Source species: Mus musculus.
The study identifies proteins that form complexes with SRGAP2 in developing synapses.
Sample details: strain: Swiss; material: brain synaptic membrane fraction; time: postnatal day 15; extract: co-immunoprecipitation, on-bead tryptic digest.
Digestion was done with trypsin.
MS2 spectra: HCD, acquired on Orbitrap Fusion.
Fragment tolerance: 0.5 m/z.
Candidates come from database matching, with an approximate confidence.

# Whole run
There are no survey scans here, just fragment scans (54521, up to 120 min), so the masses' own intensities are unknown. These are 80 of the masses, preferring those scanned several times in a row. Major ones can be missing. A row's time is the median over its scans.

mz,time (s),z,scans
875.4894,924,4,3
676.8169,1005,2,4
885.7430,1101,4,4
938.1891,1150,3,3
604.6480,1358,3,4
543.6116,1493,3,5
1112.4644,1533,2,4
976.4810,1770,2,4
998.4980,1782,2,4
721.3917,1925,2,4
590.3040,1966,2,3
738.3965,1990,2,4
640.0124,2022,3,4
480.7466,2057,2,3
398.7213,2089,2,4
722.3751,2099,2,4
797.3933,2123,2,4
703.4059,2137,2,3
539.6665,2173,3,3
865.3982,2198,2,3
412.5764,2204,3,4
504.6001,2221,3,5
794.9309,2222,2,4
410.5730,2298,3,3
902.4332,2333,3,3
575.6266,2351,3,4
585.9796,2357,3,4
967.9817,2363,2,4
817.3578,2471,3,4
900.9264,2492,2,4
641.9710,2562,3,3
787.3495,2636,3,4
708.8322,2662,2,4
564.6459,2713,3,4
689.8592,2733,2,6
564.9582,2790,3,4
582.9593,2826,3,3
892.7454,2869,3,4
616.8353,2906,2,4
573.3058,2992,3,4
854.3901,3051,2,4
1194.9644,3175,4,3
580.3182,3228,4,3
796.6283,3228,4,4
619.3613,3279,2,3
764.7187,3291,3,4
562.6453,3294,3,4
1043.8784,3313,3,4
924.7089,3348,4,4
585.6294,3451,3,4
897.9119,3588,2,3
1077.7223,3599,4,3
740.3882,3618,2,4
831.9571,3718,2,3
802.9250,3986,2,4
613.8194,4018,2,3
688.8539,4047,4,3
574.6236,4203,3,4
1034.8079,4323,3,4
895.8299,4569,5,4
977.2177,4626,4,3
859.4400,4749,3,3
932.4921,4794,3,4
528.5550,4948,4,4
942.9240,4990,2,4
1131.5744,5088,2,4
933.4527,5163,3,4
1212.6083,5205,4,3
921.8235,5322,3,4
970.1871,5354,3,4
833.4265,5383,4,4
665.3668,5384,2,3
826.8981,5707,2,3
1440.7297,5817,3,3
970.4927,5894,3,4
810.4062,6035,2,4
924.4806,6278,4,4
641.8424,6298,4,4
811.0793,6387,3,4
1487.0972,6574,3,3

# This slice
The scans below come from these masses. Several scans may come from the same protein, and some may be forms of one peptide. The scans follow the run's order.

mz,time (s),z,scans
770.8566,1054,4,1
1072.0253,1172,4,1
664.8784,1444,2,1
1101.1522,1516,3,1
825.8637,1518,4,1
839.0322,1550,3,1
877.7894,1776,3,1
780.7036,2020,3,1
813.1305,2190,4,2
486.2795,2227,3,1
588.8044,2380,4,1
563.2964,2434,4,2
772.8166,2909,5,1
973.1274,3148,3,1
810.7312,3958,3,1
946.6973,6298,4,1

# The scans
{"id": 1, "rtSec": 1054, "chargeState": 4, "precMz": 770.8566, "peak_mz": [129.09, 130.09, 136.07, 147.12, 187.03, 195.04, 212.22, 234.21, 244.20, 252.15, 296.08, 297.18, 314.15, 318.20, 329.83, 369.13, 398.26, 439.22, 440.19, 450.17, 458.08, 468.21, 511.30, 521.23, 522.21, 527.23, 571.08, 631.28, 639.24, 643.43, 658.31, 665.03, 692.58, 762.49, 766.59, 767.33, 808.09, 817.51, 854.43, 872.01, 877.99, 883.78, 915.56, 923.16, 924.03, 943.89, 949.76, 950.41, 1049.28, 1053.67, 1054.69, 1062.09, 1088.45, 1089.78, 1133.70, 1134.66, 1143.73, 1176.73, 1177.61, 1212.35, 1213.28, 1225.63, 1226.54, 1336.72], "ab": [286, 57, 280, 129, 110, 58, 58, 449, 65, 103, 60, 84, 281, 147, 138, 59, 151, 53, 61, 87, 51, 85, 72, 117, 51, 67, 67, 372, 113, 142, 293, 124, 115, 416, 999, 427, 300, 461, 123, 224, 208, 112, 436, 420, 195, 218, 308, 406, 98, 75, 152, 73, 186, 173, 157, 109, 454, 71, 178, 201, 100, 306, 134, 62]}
Fragment assignments: {"147.12": "y1 +K", "234.21": "y2 +S", "450.17": "y4 +SE", "521.23": "y5 +A", "658.31": "y6 +H", "329.83": "y6++", "398.26": "y7++ +H", "808.09": "y15++", "915.56": "y17++ +SQ", "665.03": "y18+++ +Y", "1054.69": "y19++ +D", "1089.78": "y20++ +A", "1133.70": "y21++ +S", "1225.63": "y23++ +PS", "817.51": "y23+++", "923.16": "y26+++ +PGY", "314.15": "b3 +KGQ", "468.21": "b5 +PG", "631.28": "b6 +Y", "1088.45": "b11", "1062.09": "b21++", "1143.73": "b22++ +Y", "1212.35": "b23++ +H", "854.43": "b24+++ +H", "877.99": "b25+++ +A", "949.76": "b27+++ +SE", "129.09": "y1-H2O", "296.08": "b3-H2O", "297.18": "b3-NH3", "440.19": "a5", "872.01": "y16++ or y24+++", "766.59": "prec-H2O++++", "136.07": "imm(Y)", "522.21": "y5 iso1"}
Putative peptide: KGQPGYPSSADYSQSSRAPSAYHHASESK
Est. probability: 0.99
Protein: Protein bassoon (Bsn, O88737)

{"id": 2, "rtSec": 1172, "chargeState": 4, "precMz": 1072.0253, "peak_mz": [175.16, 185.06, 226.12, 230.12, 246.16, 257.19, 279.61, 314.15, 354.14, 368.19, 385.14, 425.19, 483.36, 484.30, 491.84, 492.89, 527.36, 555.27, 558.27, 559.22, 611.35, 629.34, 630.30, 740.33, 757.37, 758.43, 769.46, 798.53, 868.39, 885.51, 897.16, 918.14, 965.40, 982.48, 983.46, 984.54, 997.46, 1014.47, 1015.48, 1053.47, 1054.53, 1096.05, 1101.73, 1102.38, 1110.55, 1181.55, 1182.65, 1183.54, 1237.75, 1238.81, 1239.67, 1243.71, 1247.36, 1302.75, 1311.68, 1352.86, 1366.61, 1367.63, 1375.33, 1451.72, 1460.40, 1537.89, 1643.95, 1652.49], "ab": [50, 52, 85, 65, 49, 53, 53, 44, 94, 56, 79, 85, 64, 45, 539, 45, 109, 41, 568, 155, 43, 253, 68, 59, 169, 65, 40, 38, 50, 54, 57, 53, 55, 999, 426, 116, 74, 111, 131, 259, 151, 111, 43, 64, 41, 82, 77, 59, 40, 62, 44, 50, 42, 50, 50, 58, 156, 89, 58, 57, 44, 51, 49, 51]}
Fragment assignments: {"175.16": "y1 +R", "246.16": "y2 +A", "558.27": "y5 +PSQ", "279.61": "y5++", "629.34": "y6 +A", "757.37": "y7 +Q", "885.51": "y8 +Q", "982.48": "y9 +P", "491.84": "y9++", "1053.47": "y10 +A", "527.36": "y10++", "1181.55": "y11 +Q", "1366.61": "y13 +GQ", "897.16": "y17++", "230.12": "b2 +QT", "1014.47": "b10", "1247.36": "b22++", "1375.33": "b24++ +QQ", "1460.40": "b26++ +GL", "1652.49": "b30++", "611.35": "y6-H2O", "965.40": "y9-NH3", "555.27": "b6-NH3", "997.46": "b10-NH3", "559.22": "y5 iso1", "630.30": "y6 iso1", "758.43": "y7 iso1", "983.46": "y9 iso1", "1054.53": "y10 iso1", "1182.65": "y11 iso1", "1367.63": "y13 iso1"}
Putative peptide: QTPSGTASRQPQTQQQQQQQQQQQGLGQQAPQQAPSQAR
Est. probability: 0.99
Protein: Protein bassoon (Bsn, O88737)

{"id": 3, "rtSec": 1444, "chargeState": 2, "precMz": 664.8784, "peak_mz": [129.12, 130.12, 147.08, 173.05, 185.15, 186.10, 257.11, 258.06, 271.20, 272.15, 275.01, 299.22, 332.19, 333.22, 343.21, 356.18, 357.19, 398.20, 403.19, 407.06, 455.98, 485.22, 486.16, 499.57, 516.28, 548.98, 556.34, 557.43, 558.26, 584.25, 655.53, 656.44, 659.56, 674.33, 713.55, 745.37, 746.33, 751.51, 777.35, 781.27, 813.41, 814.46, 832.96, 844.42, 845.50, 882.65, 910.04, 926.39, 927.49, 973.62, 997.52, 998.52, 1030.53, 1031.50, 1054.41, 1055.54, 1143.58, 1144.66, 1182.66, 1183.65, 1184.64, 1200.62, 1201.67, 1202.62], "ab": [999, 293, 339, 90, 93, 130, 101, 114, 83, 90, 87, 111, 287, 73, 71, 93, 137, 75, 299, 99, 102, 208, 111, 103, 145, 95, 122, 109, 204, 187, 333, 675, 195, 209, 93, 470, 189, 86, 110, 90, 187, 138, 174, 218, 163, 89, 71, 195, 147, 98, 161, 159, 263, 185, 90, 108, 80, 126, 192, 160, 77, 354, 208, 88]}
Fragment assignments: {"147.08": "y1 +K", "275.01": "y2 +Q", "332.19": "y3 +G", "403.19": "y4 +A", "516.28": "y5 +I", "674.33": "y7 +GT", "745.37": "y8 +A", "844.42": "y9 +V", "973.62": "y10 +E", "1030.53": "y11 +G", "1143.58": "y12 +L", "1200.62": "y13 +G", "186.10": "b2 +KG", "299.22": "b3 +L", "356.18": "b4 +G", "485.22": "b5 +E", "584.25": "b6 +V", "813.41": "b9 +AGT", "926.39": "b10 +I", "997.52": "b11 +A", "1054.41": "b12 +G", "1182.66": "b13 +Q", "129.12": "y1-H2O", "257.11": "y2-H2O", "258.06": "y2-NH3", "398.20": "b9-H2O++", "271.20": "a3", "556.34": "a6", "746.33": "y8 iso1", "927.49": "b10 iso1", "1031.50": "y11 iso1", "1183.65": "b13 iso1", "1201.67": "y13 iso1"}
Putative peptide: KGLGEVAGTIAGQK
Est. probability: 0.99
Protein: N(6)-adenosine-methyltransferase catalytic subunit METTL3 (Mettl3, Q8C3P7)

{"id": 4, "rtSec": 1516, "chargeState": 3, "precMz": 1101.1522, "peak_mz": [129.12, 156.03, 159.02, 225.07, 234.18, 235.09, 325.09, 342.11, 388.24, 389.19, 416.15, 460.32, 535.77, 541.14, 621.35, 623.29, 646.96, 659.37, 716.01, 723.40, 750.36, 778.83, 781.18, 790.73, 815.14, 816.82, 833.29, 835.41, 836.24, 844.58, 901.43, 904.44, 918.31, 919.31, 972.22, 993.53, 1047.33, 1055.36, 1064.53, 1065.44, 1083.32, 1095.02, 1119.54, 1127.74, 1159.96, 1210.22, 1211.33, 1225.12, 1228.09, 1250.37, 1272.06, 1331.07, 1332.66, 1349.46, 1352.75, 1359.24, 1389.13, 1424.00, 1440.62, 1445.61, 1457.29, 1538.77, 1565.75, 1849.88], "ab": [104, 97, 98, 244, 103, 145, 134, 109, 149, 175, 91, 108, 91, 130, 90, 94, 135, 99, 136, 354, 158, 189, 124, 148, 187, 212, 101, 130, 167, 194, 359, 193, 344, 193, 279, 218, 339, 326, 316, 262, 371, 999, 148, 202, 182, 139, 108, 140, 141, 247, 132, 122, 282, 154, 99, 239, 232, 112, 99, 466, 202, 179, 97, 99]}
Fragment assignments: {"1445.61": "y14", "723.40": "y14++", "901.43": "y17++ +GLW", "1127.74": "y21++", "1331.07": "y24++ +YDE", "1457.29": "y26++ +HD", "1538.77": "y27++ +Y", "1055.36": "y28+++ +S", "225.07": "b2 +HS", "918.31": "b7", "1047.33": "b8 +E", "621.35": "b10++ +PP", "750.36": "b12++ +EE", "129.12": "y1-H2O", "389.19": "y4-NH3", "388.24": "b3 or y4-H2O", "778.83": "b13++ or b19+++", "816.82": "y15++ or b21+++", "835.41": "b14++ or y8-H2O", "1095.02": "prec-H2O+++", "159.02": "imm(W)", "919.31": "b7 iso1"}
Putative peptide: HSYHDYDEPPEEGLWPHDEGGPGRHTSAK via the M+1 peak
Est. probability: 0.90
Protein: Protein bassoon (Bsn, O88737)

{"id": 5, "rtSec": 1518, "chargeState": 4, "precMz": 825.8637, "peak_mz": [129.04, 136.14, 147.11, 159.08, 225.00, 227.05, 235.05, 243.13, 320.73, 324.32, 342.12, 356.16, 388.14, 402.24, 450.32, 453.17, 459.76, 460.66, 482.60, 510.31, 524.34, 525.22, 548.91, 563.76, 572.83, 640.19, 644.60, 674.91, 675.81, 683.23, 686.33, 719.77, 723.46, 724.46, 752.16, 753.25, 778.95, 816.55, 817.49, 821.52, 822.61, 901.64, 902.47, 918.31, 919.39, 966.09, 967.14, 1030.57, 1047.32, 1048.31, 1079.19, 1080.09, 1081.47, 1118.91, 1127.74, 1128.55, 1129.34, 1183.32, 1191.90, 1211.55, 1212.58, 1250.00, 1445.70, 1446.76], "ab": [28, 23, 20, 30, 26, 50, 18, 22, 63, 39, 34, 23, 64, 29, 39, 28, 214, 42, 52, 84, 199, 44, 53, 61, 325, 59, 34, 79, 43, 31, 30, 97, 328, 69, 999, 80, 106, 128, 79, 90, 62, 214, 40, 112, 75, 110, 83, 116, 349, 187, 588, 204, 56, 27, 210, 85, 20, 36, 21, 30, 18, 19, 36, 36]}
Fragment assignments: {"147.11": "y1 +K", "548.91": "y11++", "1211.55": "y12 +D", "674.91": "y13++ +H", "1445.70": "y14 +P", "723.46": "y14++", "816.55": "y15++ +W", "901.64": "y17++ +GL", "1030.57": "y19++ +EE", "1079.19": "y20++ +P", "719.77": "y20+++", "1127.74": "y21++ +P", "752.16": "y21+++", "1191.90": "y22++ +E", "225.00": "b2 +HS", "640.19": "b5 +YHD", "320.73": "b5++", "402.24": "b6++ +Y", "918.31": "b7 +D", "459.76": "b7++", "1047.32": "b8 +E", "524.34": "b8++", "572.83": "b9++ +P", "129.04": "y1-H2O", "778.95": "b13++ or b19+++", "821.52": "prec-H2O++++", "136.14": "imm(Y)", "159.08": "imm(W)", "919.39": "b7 iso1", "1048.31": "b8 iso1", "1212.58": "y12 iso1", "1446.76": "y14 iso1"}
Putative peptide: HSYHDYDEPPEEGLWPHDEGGPGRHTSAK
Est. probability: 0.99
Protein: Protein bassoon (Bsn, O88737)

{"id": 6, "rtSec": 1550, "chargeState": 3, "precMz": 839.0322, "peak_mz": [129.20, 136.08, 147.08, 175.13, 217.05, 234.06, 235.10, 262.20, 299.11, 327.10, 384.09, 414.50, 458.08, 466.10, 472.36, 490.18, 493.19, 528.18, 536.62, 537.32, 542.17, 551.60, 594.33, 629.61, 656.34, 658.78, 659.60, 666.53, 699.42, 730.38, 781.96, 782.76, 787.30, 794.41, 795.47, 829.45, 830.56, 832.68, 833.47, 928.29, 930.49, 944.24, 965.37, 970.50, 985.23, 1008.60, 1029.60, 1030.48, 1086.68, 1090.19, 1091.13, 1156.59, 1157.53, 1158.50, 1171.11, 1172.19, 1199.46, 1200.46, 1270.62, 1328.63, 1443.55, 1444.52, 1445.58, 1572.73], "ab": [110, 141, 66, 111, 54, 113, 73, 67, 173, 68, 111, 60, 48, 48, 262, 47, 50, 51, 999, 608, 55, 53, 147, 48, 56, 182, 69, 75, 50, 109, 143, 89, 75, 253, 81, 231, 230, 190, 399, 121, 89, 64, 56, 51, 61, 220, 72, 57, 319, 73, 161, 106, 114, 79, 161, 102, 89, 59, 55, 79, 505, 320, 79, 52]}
Fragment assignments: {"175.13": "y1 +R", "262.20": "y2 +S", "493.19": "y5 +GSS", "656.34": "y6 +Y", "787.30": "y7 +M", "472.36": "y8++ +R", "536.62": "y9++ +E", "594.33": "y10++ +D", "658.78": "y11++ +E", "794.41": "y14++ +AAE", "730.38": "y20+++", "327.10": "b2 +YY", "384.09": "b3 +G", "928.29": "b8", "1199.46": "b11 +AAE", "1328.63": "b12 +E", "1443.55": "b13 +D", "1572.73": "b14 +E", "1171.11": "b21++", "299.11": "a2", "542.17": "a5", "136.08": "imm(Y)", "1200.46": "b11 iso1", "1444.52": "b13 iso1"}
Putative peptide: YYGVSSRDAAEEDERMYGSSSR
Est. probability: 0.99
Protein: Protein bassoon (Bsn, O88737)

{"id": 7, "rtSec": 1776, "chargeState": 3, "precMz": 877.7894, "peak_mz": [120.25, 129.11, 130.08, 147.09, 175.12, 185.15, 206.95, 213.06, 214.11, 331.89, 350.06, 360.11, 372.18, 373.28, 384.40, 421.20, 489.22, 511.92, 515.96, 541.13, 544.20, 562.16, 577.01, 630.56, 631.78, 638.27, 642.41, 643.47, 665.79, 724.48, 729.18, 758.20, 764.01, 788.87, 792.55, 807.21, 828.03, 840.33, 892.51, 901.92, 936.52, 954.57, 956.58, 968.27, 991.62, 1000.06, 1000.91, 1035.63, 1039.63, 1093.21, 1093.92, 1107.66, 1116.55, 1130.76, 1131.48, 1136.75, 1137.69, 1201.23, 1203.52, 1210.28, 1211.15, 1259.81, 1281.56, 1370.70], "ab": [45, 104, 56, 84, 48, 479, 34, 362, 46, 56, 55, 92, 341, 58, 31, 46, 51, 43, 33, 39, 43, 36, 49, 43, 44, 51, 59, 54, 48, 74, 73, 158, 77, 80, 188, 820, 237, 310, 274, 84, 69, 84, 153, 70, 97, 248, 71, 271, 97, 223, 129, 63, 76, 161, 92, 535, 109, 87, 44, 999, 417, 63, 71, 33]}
Fragment assignments: {"147.09": "y1 +K", "372.18": "y4 +PGA", "724.48": "y8", "511.92": "y12++", "764.01": "y17++", "792.55": "y18++ +G", "828.03": "y19++ +A", "892.51": "y20++ +E", "956.58": "y21++ +K", "1000.06": "y22++ +S", "1035.63": "y23++ +A", "1093.21": "y24++ +D", "729.18": "y24+++", "1136.75": "y25++ +S", "758.20": "y25+++", "1210.28": "y26++ +F", "807.21": "y26+++", "1259.81": "y27++ +V", "213.06": "b2 +IV", "360.11": "b3 +F", "562.16": "b5 +SD", "489.22": "b9++", "954.57": "b20++", "1130.76": "b24++", "129.11": "y1-H2O", "1201.23": "y26-H2O++", "544.20": "b5-H2O", "185.15": "a2", "373.28": "y4 iso1"}
Putative peptide: IVFSDASKEAGPRPPGSGPGPGPTPGAK
Est. probability: 0.99
Protein: Protein bassoon (Bsn, O88737)

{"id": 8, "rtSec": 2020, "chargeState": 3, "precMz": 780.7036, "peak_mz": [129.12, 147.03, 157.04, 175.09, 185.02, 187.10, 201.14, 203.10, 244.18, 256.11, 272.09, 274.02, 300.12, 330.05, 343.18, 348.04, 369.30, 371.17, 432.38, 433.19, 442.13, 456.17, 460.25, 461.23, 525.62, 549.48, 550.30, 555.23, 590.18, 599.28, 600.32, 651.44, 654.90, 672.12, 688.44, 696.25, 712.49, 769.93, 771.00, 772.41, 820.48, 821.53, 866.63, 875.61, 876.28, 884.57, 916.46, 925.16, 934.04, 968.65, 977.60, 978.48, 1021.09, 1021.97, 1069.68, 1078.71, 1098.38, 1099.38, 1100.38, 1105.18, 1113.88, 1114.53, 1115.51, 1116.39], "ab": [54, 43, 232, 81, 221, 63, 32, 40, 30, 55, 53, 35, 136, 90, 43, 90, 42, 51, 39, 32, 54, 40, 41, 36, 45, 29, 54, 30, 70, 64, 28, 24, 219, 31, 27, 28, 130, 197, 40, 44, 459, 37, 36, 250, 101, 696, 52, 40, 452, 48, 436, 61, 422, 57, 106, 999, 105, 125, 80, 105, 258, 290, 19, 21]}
Fragment assignments: {"175.09": "y1 +R", "651.44": "y5", "654.90": "y11++", "712.49": "y12++ +D", "769.93": "y13++ +D", "820.48": "y14++ +T", "884.57": "y15++ +Q", "934.04": "y16++ +V", "977.60": "y17++ +S", "1021.09": "y18++ +S", "1078.71": "y19++ +D", "1113.88": "y20++ +A", "185.02": "b2 +IA", "300.12": "b3 +D", "875.61": "y15-H2O++", "1069.68": "y19-H2O++", "1105.18": "y20-H2O++", "456.17": "b5-H2O", "555.23": "b6-H2O", "272.09": "a3", "157.04": "a2 or y1-H2O"}
Putative peptide: IADSSVQTDDEEGEGRYLVTR
Est. probability: 0.99
Protein: Protein bassoon (Bsn, O88737)

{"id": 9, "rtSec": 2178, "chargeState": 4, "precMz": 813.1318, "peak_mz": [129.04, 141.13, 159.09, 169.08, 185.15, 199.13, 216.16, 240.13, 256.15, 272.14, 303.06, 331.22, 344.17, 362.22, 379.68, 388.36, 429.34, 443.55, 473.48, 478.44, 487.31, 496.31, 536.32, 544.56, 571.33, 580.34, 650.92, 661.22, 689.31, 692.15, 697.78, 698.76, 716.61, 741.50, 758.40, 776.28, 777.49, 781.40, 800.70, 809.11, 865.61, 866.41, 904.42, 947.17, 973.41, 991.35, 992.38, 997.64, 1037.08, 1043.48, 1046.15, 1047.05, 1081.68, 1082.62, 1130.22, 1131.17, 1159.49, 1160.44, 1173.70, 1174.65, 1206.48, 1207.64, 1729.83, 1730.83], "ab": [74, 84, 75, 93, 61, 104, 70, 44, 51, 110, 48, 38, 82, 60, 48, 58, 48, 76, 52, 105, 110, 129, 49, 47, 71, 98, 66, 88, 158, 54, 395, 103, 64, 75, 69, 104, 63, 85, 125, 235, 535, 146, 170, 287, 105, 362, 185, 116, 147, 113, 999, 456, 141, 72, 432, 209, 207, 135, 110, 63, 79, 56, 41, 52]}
Fragment assignments: {"272.14": "y2 +PR", "1043.48": "y9", "1206.48": "y10 +Y", "1729.83": "y15", "865.61": "y15++", "947.17": "y16++ +Y", "1046.15": "y18++ +PT", "697.78": "y18+++", "1081.68": "y19++ +A", "1130.22": "y20++ +P", "1173.70": "y21++ +S", "689.31": "b7", "776.28": "b8 +S", "904.42": "b9 +Q", "991.35": "b10 +S", "496.31": "b10++", "1159.49": "b12 +PA", "580.34": "b12++", "1037.08": "y18-H2O++", "758.40": "b8-H2O", "973.41": "b10-H2O", "487.31": "b10-H2O++", "661.22": "a7", "997.64": "y17++ or y27+++", "992.38": "b10 iso1", "1160.44": "b12 iso1", "1207.64": "y10 iso1", "1730.83": "y15 iso1"}
Putative peptide: GSDRSSVSQSPAPTYPSDSHYTSLEQNVPR
Est. probability: 0.90
Protein: Protein bassoon (Bsn, O88737)

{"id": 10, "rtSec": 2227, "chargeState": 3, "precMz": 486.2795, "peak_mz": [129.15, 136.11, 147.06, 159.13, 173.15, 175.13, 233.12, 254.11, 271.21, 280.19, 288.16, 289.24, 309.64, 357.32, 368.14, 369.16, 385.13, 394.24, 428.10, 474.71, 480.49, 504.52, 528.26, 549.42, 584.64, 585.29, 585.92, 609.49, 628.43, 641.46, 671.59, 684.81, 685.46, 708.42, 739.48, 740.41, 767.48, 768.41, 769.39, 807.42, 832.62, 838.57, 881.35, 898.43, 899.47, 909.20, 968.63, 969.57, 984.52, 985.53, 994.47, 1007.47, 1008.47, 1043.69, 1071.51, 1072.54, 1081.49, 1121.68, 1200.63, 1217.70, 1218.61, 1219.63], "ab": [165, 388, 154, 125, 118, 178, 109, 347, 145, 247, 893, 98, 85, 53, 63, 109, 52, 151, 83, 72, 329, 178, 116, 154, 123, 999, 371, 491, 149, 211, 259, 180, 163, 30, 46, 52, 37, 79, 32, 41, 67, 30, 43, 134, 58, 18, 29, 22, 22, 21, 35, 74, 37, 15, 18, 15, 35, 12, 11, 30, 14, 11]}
Fragment assignments: {"175.13": "y1 +R", "288.16": "y2 +L", "280.19": "y4++ +RD", "394.24": "y6++ +LD", "159.13": "b2 +AS", "898.43": "b8", "585.29": "b10++ +RD", "254.11": "b3-H2O", "357.32": "a4", "271.21": "b5++ or y2-NH3", "480.49": "prec-H2O+++"}
Putative peptide: ASLLRELDRDLR
Est. probability: 0.99
Protein: Protein bassoon (Bsn, O88737)

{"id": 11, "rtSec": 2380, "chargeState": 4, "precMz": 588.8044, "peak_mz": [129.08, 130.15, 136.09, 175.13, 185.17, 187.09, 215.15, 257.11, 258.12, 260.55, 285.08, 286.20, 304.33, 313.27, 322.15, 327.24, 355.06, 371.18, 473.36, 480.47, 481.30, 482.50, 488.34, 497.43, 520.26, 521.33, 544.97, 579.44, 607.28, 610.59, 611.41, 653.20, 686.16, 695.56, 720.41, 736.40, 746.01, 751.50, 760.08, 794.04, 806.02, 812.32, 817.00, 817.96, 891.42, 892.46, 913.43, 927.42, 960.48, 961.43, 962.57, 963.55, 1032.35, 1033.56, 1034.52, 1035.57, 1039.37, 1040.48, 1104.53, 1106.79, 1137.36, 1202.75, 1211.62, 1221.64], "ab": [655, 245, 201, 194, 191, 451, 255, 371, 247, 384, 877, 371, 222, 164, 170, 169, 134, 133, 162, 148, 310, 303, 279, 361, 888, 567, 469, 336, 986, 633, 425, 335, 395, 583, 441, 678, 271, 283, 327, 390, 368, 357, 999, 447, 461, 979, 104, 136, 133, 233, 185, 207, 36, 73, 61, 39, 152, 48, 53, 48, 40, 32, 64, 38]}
Fragment assignments: {"175.13": "y1 +R", "322.15": "y2 +F", "520.26": "y4 +PT", "607.28": "y5 +S", "720.41": "y6 +L", "544.97": "y10++", "1202.75": "y11 +N", "736.40": "y13++ +LR", "794.04": "y14++ +D", "257.11": "b2 +KQ", "129.08": "b2++", "653.20": "b6", "327.24": "b6++", "746.01": "b13++", "817.00": "b15++ +AA", "355.06": "b3-NH3", "304.33": "y5++ or y2-H2O"}
Putative peptide: KQDSGHLDLRNPEAALSPTFR
Est. probability: 0.99
Protein: N(6)-adenosine-methyltransferase catalytic subunit METTL3 (Mettl3, Q8C3P7)

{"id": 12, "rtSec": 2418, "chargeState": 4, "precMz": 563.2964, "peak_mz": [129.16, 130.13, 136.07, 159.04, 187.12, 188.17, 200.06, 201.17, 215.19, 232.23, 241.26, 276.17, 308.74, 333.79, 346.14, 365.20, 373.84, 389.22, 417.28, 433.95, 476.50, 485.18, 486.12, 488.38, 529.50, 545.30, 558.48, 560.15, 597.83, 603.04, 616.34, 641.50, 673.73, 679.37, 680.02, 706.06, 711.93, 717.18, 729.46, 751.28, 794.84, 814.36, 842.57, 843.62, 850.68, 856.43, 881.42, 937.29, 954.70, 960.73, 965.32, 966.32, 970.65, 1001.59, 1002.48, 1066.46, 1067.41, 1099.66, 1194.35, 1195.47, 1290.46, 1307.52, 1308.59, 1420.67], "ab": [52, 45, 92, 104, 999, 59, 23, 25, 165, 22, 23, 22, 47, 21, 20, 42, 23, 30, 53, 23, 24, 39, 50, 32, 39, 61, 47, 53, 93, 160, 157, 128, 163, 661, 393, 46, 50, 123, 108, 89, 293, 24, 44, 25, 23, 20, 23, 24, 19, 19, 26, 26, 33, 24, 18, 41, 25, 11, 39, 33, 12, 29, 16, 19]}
Fragment assignments: {"276.17": "y2 +EK", "597.83": "y10++", "1307.52": "y11 +I", "1420.67": "y12 +L", "129.16": "y1-H2O", "417.28": "y4-NH3", "1308.59": "y11 iso1"}
Putative peptide: EFKHLSSLIAHQRMHTGEK via the M+1 peak
Est. probability: 0.20
Next best: WHSM(+15.99)LANEKAPIKGIGQPEK, probability 0.10; another sequence or form, probability 0.70

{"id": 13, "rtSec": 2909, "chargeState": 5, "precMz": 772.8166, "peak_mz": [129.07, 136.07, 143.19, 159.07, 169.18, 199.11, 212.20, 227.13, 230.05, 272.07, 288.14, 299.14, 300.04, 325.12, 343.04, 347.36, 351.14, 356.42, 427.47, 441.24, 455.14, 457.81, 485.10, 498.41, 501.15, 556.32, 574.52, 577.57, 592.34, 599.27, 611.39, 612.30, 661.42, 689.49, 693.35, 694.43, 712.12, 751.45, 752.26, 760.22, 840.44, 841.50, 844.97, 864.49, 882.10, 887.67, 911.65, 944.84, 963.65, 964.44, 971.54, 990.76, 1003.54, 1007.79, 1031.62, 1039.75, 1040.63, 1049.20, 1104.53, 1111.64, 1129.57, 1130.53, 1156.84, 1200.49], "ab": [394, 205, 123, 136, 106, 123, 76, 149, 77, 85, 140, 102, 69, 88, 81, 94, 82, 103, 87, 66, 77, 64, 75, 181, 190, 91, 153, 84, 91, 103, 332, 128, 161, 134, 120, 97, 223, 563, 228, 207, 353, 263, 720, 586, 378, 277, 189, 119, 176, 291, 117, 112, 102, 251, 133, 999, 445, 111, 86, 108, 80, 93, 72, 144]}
Fragment assignments: {"288.14": "y2 +LR", "574.52": "y10++", "751.45": "y14++", "864.49": "y16++ +PE", "1039.75": "y20++", "844.97": "y25+++", "887.67": "y26+++ +Q", "1007.79": "y30+++", "272.07": "b2 +RD", "498.41": "b4 +IL", "611.39": "b5 +I", "840.44": "b7 +TQ", "971.54": "b8 +M", "1129.57": "b10 +GT", "1200.49": "b11 +A", "1130.53": "y10-NH3", "1111.64": "b10-H2O", "129.07": "a1", "693.35": "b13++ or y20+++", "612.30": "b5 iso1"}
Putative peptide: RDILITQMGTAQGVGLKPGPVPEPGAEPHRATPAELR
Est. probability: 0.99
Protein: Protein bassoon (Bsn, O88737)

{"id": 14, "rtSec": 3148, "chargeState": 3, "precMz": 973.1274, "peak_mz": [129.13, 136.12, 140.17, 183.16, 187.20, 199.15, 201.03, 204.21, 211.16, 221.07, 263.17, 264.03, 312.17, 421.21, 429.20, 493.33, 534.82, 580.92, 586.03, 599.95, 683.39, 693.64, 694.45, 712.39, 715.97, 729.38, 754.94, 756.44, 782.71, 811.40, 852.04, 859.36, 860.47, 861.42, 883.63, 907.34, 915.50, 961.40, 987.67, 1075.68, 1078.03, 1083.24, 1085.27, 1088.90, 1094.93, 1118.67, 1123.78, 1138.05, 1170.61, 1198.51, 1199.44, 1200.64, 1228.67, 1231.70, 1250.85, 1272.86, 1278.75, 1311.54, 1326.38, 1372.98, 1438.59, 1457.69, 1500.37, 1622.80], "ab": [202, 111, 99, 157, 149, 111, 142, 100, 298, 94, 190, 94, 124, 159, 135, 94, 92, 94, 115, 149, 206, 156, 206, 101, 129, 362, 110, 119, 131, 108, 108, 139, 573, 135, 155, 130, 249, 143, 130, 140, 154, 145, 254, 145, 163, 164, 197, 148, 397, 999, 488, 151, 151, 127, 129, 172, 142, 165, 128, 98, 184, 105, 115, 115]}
Fragment assignments: {"263.17": "y2 +PF", "586.03": "y5 +DHA", "683.39": "y6 +P", "1438.59": "y14", "1622.80": "y16 +PS", "860.47": "y17++ +P", "907.34": "y27+++", "199.15": "b2 +VV", "712.39": "b7", "1085.27": "b11", "1198.51": "b12 +L", "599.95": "b12++", "1170.61": "a12", "1199.44": "b12 iso1"}
Putative peptide: VVGGRENGSDNLPPSPGSGDQTLPDHAPF
Est. probability: 0.90
Protein: Tumor protein D54 (Tpd52l2, Q9CYZ2)

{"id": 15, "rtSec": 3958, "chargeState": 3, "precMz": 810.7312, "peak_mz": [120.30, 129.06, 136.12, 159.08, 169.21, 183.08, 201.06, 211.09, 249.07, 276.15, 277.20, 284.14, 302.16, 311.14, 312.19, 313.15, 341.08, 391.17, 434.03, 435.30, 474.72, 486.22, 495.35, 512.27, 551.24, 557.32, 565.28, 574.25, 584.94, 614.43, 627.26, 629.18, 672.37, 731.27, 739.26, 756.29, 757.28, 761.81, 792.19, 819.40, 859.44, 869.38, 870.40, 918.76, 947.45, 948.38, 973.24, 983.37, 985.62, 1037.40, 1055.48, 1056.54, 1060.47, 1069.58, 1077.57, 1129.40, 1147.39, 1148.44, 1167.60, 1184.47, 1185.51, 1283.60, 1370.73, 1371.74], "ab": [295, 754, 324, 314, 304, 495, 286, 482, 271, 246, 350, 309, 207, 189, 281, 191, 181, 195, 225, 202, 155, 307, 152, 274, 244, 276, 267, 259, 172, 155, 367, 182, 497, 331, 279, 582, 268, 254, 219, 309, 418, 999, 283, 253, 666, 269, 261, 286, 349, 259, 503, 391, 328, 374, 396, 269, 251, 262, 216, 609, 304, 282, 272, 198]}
Fragment assignments: {"284.14": "y2 +HK", "512.27": "y4 +NN", "627.26": "y5 +D", "756.29": "y6 +E", "869.38": "y7 +L", "435.30": "y7++", "1069.58": "y9 +SL", "1184.47": "y10 +D", "1283.60": "y11 +V", "1370.73": "y12 +S", "973.24": "y17++", "486.22": "b4", "557.32": "b5 +A", "672.37": "b6 +D", "819.40": "b7 +F", "947.45": "b8 +Q", "474.72": "b8++", "1060.47": "b9 +L", "1147.39": "b10 +S", "574.25": "b10++", "129.06": "y1-H2O", "739.26": "y6-NH3", "565.28": "b10-H2O++", "495.35": "y13+++ or y4-NH3", "757.28": "y6 iso1", "870.40": "y7 iso1", "948.38": "b8 iso1", "1185.51": "y10 iso1", "1371.74": "y12 iso1"}
Putative peptide: KEEVADFQLSVDSLLEDNNHK
Est. probability: 0.99
Protein: Probable arginine--tRNA ligase, mitochondrial (Rars2, Q3U186)

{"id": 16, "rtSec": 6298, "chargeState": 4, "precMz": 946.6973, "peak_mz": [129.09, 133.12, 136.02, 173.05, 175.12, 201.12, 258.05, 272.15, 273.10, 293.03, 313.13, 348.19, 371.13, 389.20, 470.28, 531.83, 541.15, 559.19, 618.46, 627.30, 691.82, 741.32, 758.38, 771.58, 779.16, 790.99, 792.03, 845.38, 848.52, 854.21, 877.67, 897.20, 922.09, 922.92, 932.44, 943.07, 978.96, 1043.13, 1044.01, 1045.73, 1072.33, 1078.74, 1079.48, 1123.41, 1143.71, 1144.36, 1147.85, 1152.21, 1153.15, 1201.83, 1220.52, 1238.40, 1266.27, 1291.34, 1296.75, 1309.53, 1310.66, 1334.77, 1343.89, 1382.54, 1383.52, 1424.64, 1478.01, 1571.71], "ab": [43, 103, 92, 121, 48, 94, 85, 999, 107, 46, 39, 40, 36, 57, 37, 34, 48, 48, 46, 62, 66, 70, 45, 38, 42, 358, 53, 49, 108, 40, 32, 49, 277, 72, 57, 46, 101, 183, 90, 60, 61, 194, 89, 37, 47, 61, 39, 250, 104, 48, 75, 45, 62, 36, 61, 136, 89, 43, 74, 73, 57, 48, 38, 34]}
Fragment assignments: {"175.12": "y1 +R", "272.15": "y2 +P", "790.99": "y13++", "848.52": "y14++ +D", "922.09": "y15++ +F", "978.96": "y16++ +L", "1043.13": "y17++ +E", "1078.74": "y18++ +A", "1152.21": "y19++ +F", "1201.83": "y20++ +V", "1266.27": "y21++ +E", "201.12": "b2 +TV", "258.05": "b3 +G", "389.20": "b4 +M", "559.19": "b6 +VA", "1382.54": "b13", "371.13": "b4-H2O", "470.28": "b5-H2O", "173.05": "a2", "136.02": "imm(Y)", "1383.52": "b13 iso1"}
Putative peptide: TVGMVAGDEETYEVFAELFDPVIQERHNGYDPR
Est. probability: 0.99
Protein: Creatine kinase U-type, mitochondrial (Ckmt1, P30275)

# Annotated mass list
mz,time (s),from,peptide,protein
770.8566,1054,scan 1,KGQPGYPSSADYSQSSRAPSAYHHASESK,Bsn
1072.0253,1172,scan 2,QTPSGTASRQPQTQQQQQQQQQQQGLGQQAPQQAPSQAR,Bsn
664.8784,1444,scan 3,KGLGEVAGTIAGQK,Mettl3
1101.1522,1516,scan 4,HSYHDYDEPPEEGLWPHDEGGPGRHTSAK via the M+1 peak,Bsn
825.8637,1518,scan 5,HSYHDYDEPPEEGLWPHDEGGPGRHTSAK,Bsn
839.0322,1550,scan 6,YYGVSSRDAAEEDERMYGSSSR,Bsn
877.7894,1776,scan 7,IVFSDASKEAGPRPPGSGPGPGPTPGAK,Bsn
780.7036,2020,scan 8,IADSSVQTDDEEGEGRYLVTR,Bsn
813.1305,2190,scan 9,GSDRSSVSQSPAPTYPSDSHYTSLEQNVPR,Bsn
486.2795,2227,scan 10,ASLLRELDRDLR,Bsn
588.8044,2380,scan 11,KQDSGHLDLRNPEAALSPTFR,Mettl3
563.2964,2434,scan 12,EFKHLSSLIAHQRMHTGEK via the M+1 peak (only a guess),-
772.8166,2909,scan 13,RDILITQMGTAQGVGLKPGPVPEPGAEPHRATPAELR,Bsn
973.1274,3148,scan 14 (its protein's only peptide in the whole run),VVGGRENGSDNLPPSPGSGDQTLPDHAPF,Tpd52l2 (rests on one peptide)
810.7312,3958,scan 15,KEEVADFQLSVDSLLEDNNHK,Rars2
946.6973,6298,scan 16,TVGMVAGDEETYEVFAELFDPVIQERHNGYDPR,Ckmt1

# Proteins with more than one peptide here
- Scans 1, 2, 4, 5, 6, 7, 8, 9, 10 and 13: 9 peptides of Protein bassoon (Bsn, O88737). These scans cover residues 384-411, 1819-1855, 2588-2608, 2947-2958, 3209-3238, 3431-3452, 3623-3651, 3703-3731 and 3775-3813 of its 3942 residues.
- Scans 3 and 11: 2 peptides of N(6)-adenosine-methyltransferase catalytic subunit METTL3 (Mettl3, Q8C3P7). These scans cover residues 27-47 and 164-177 of its 580 residues.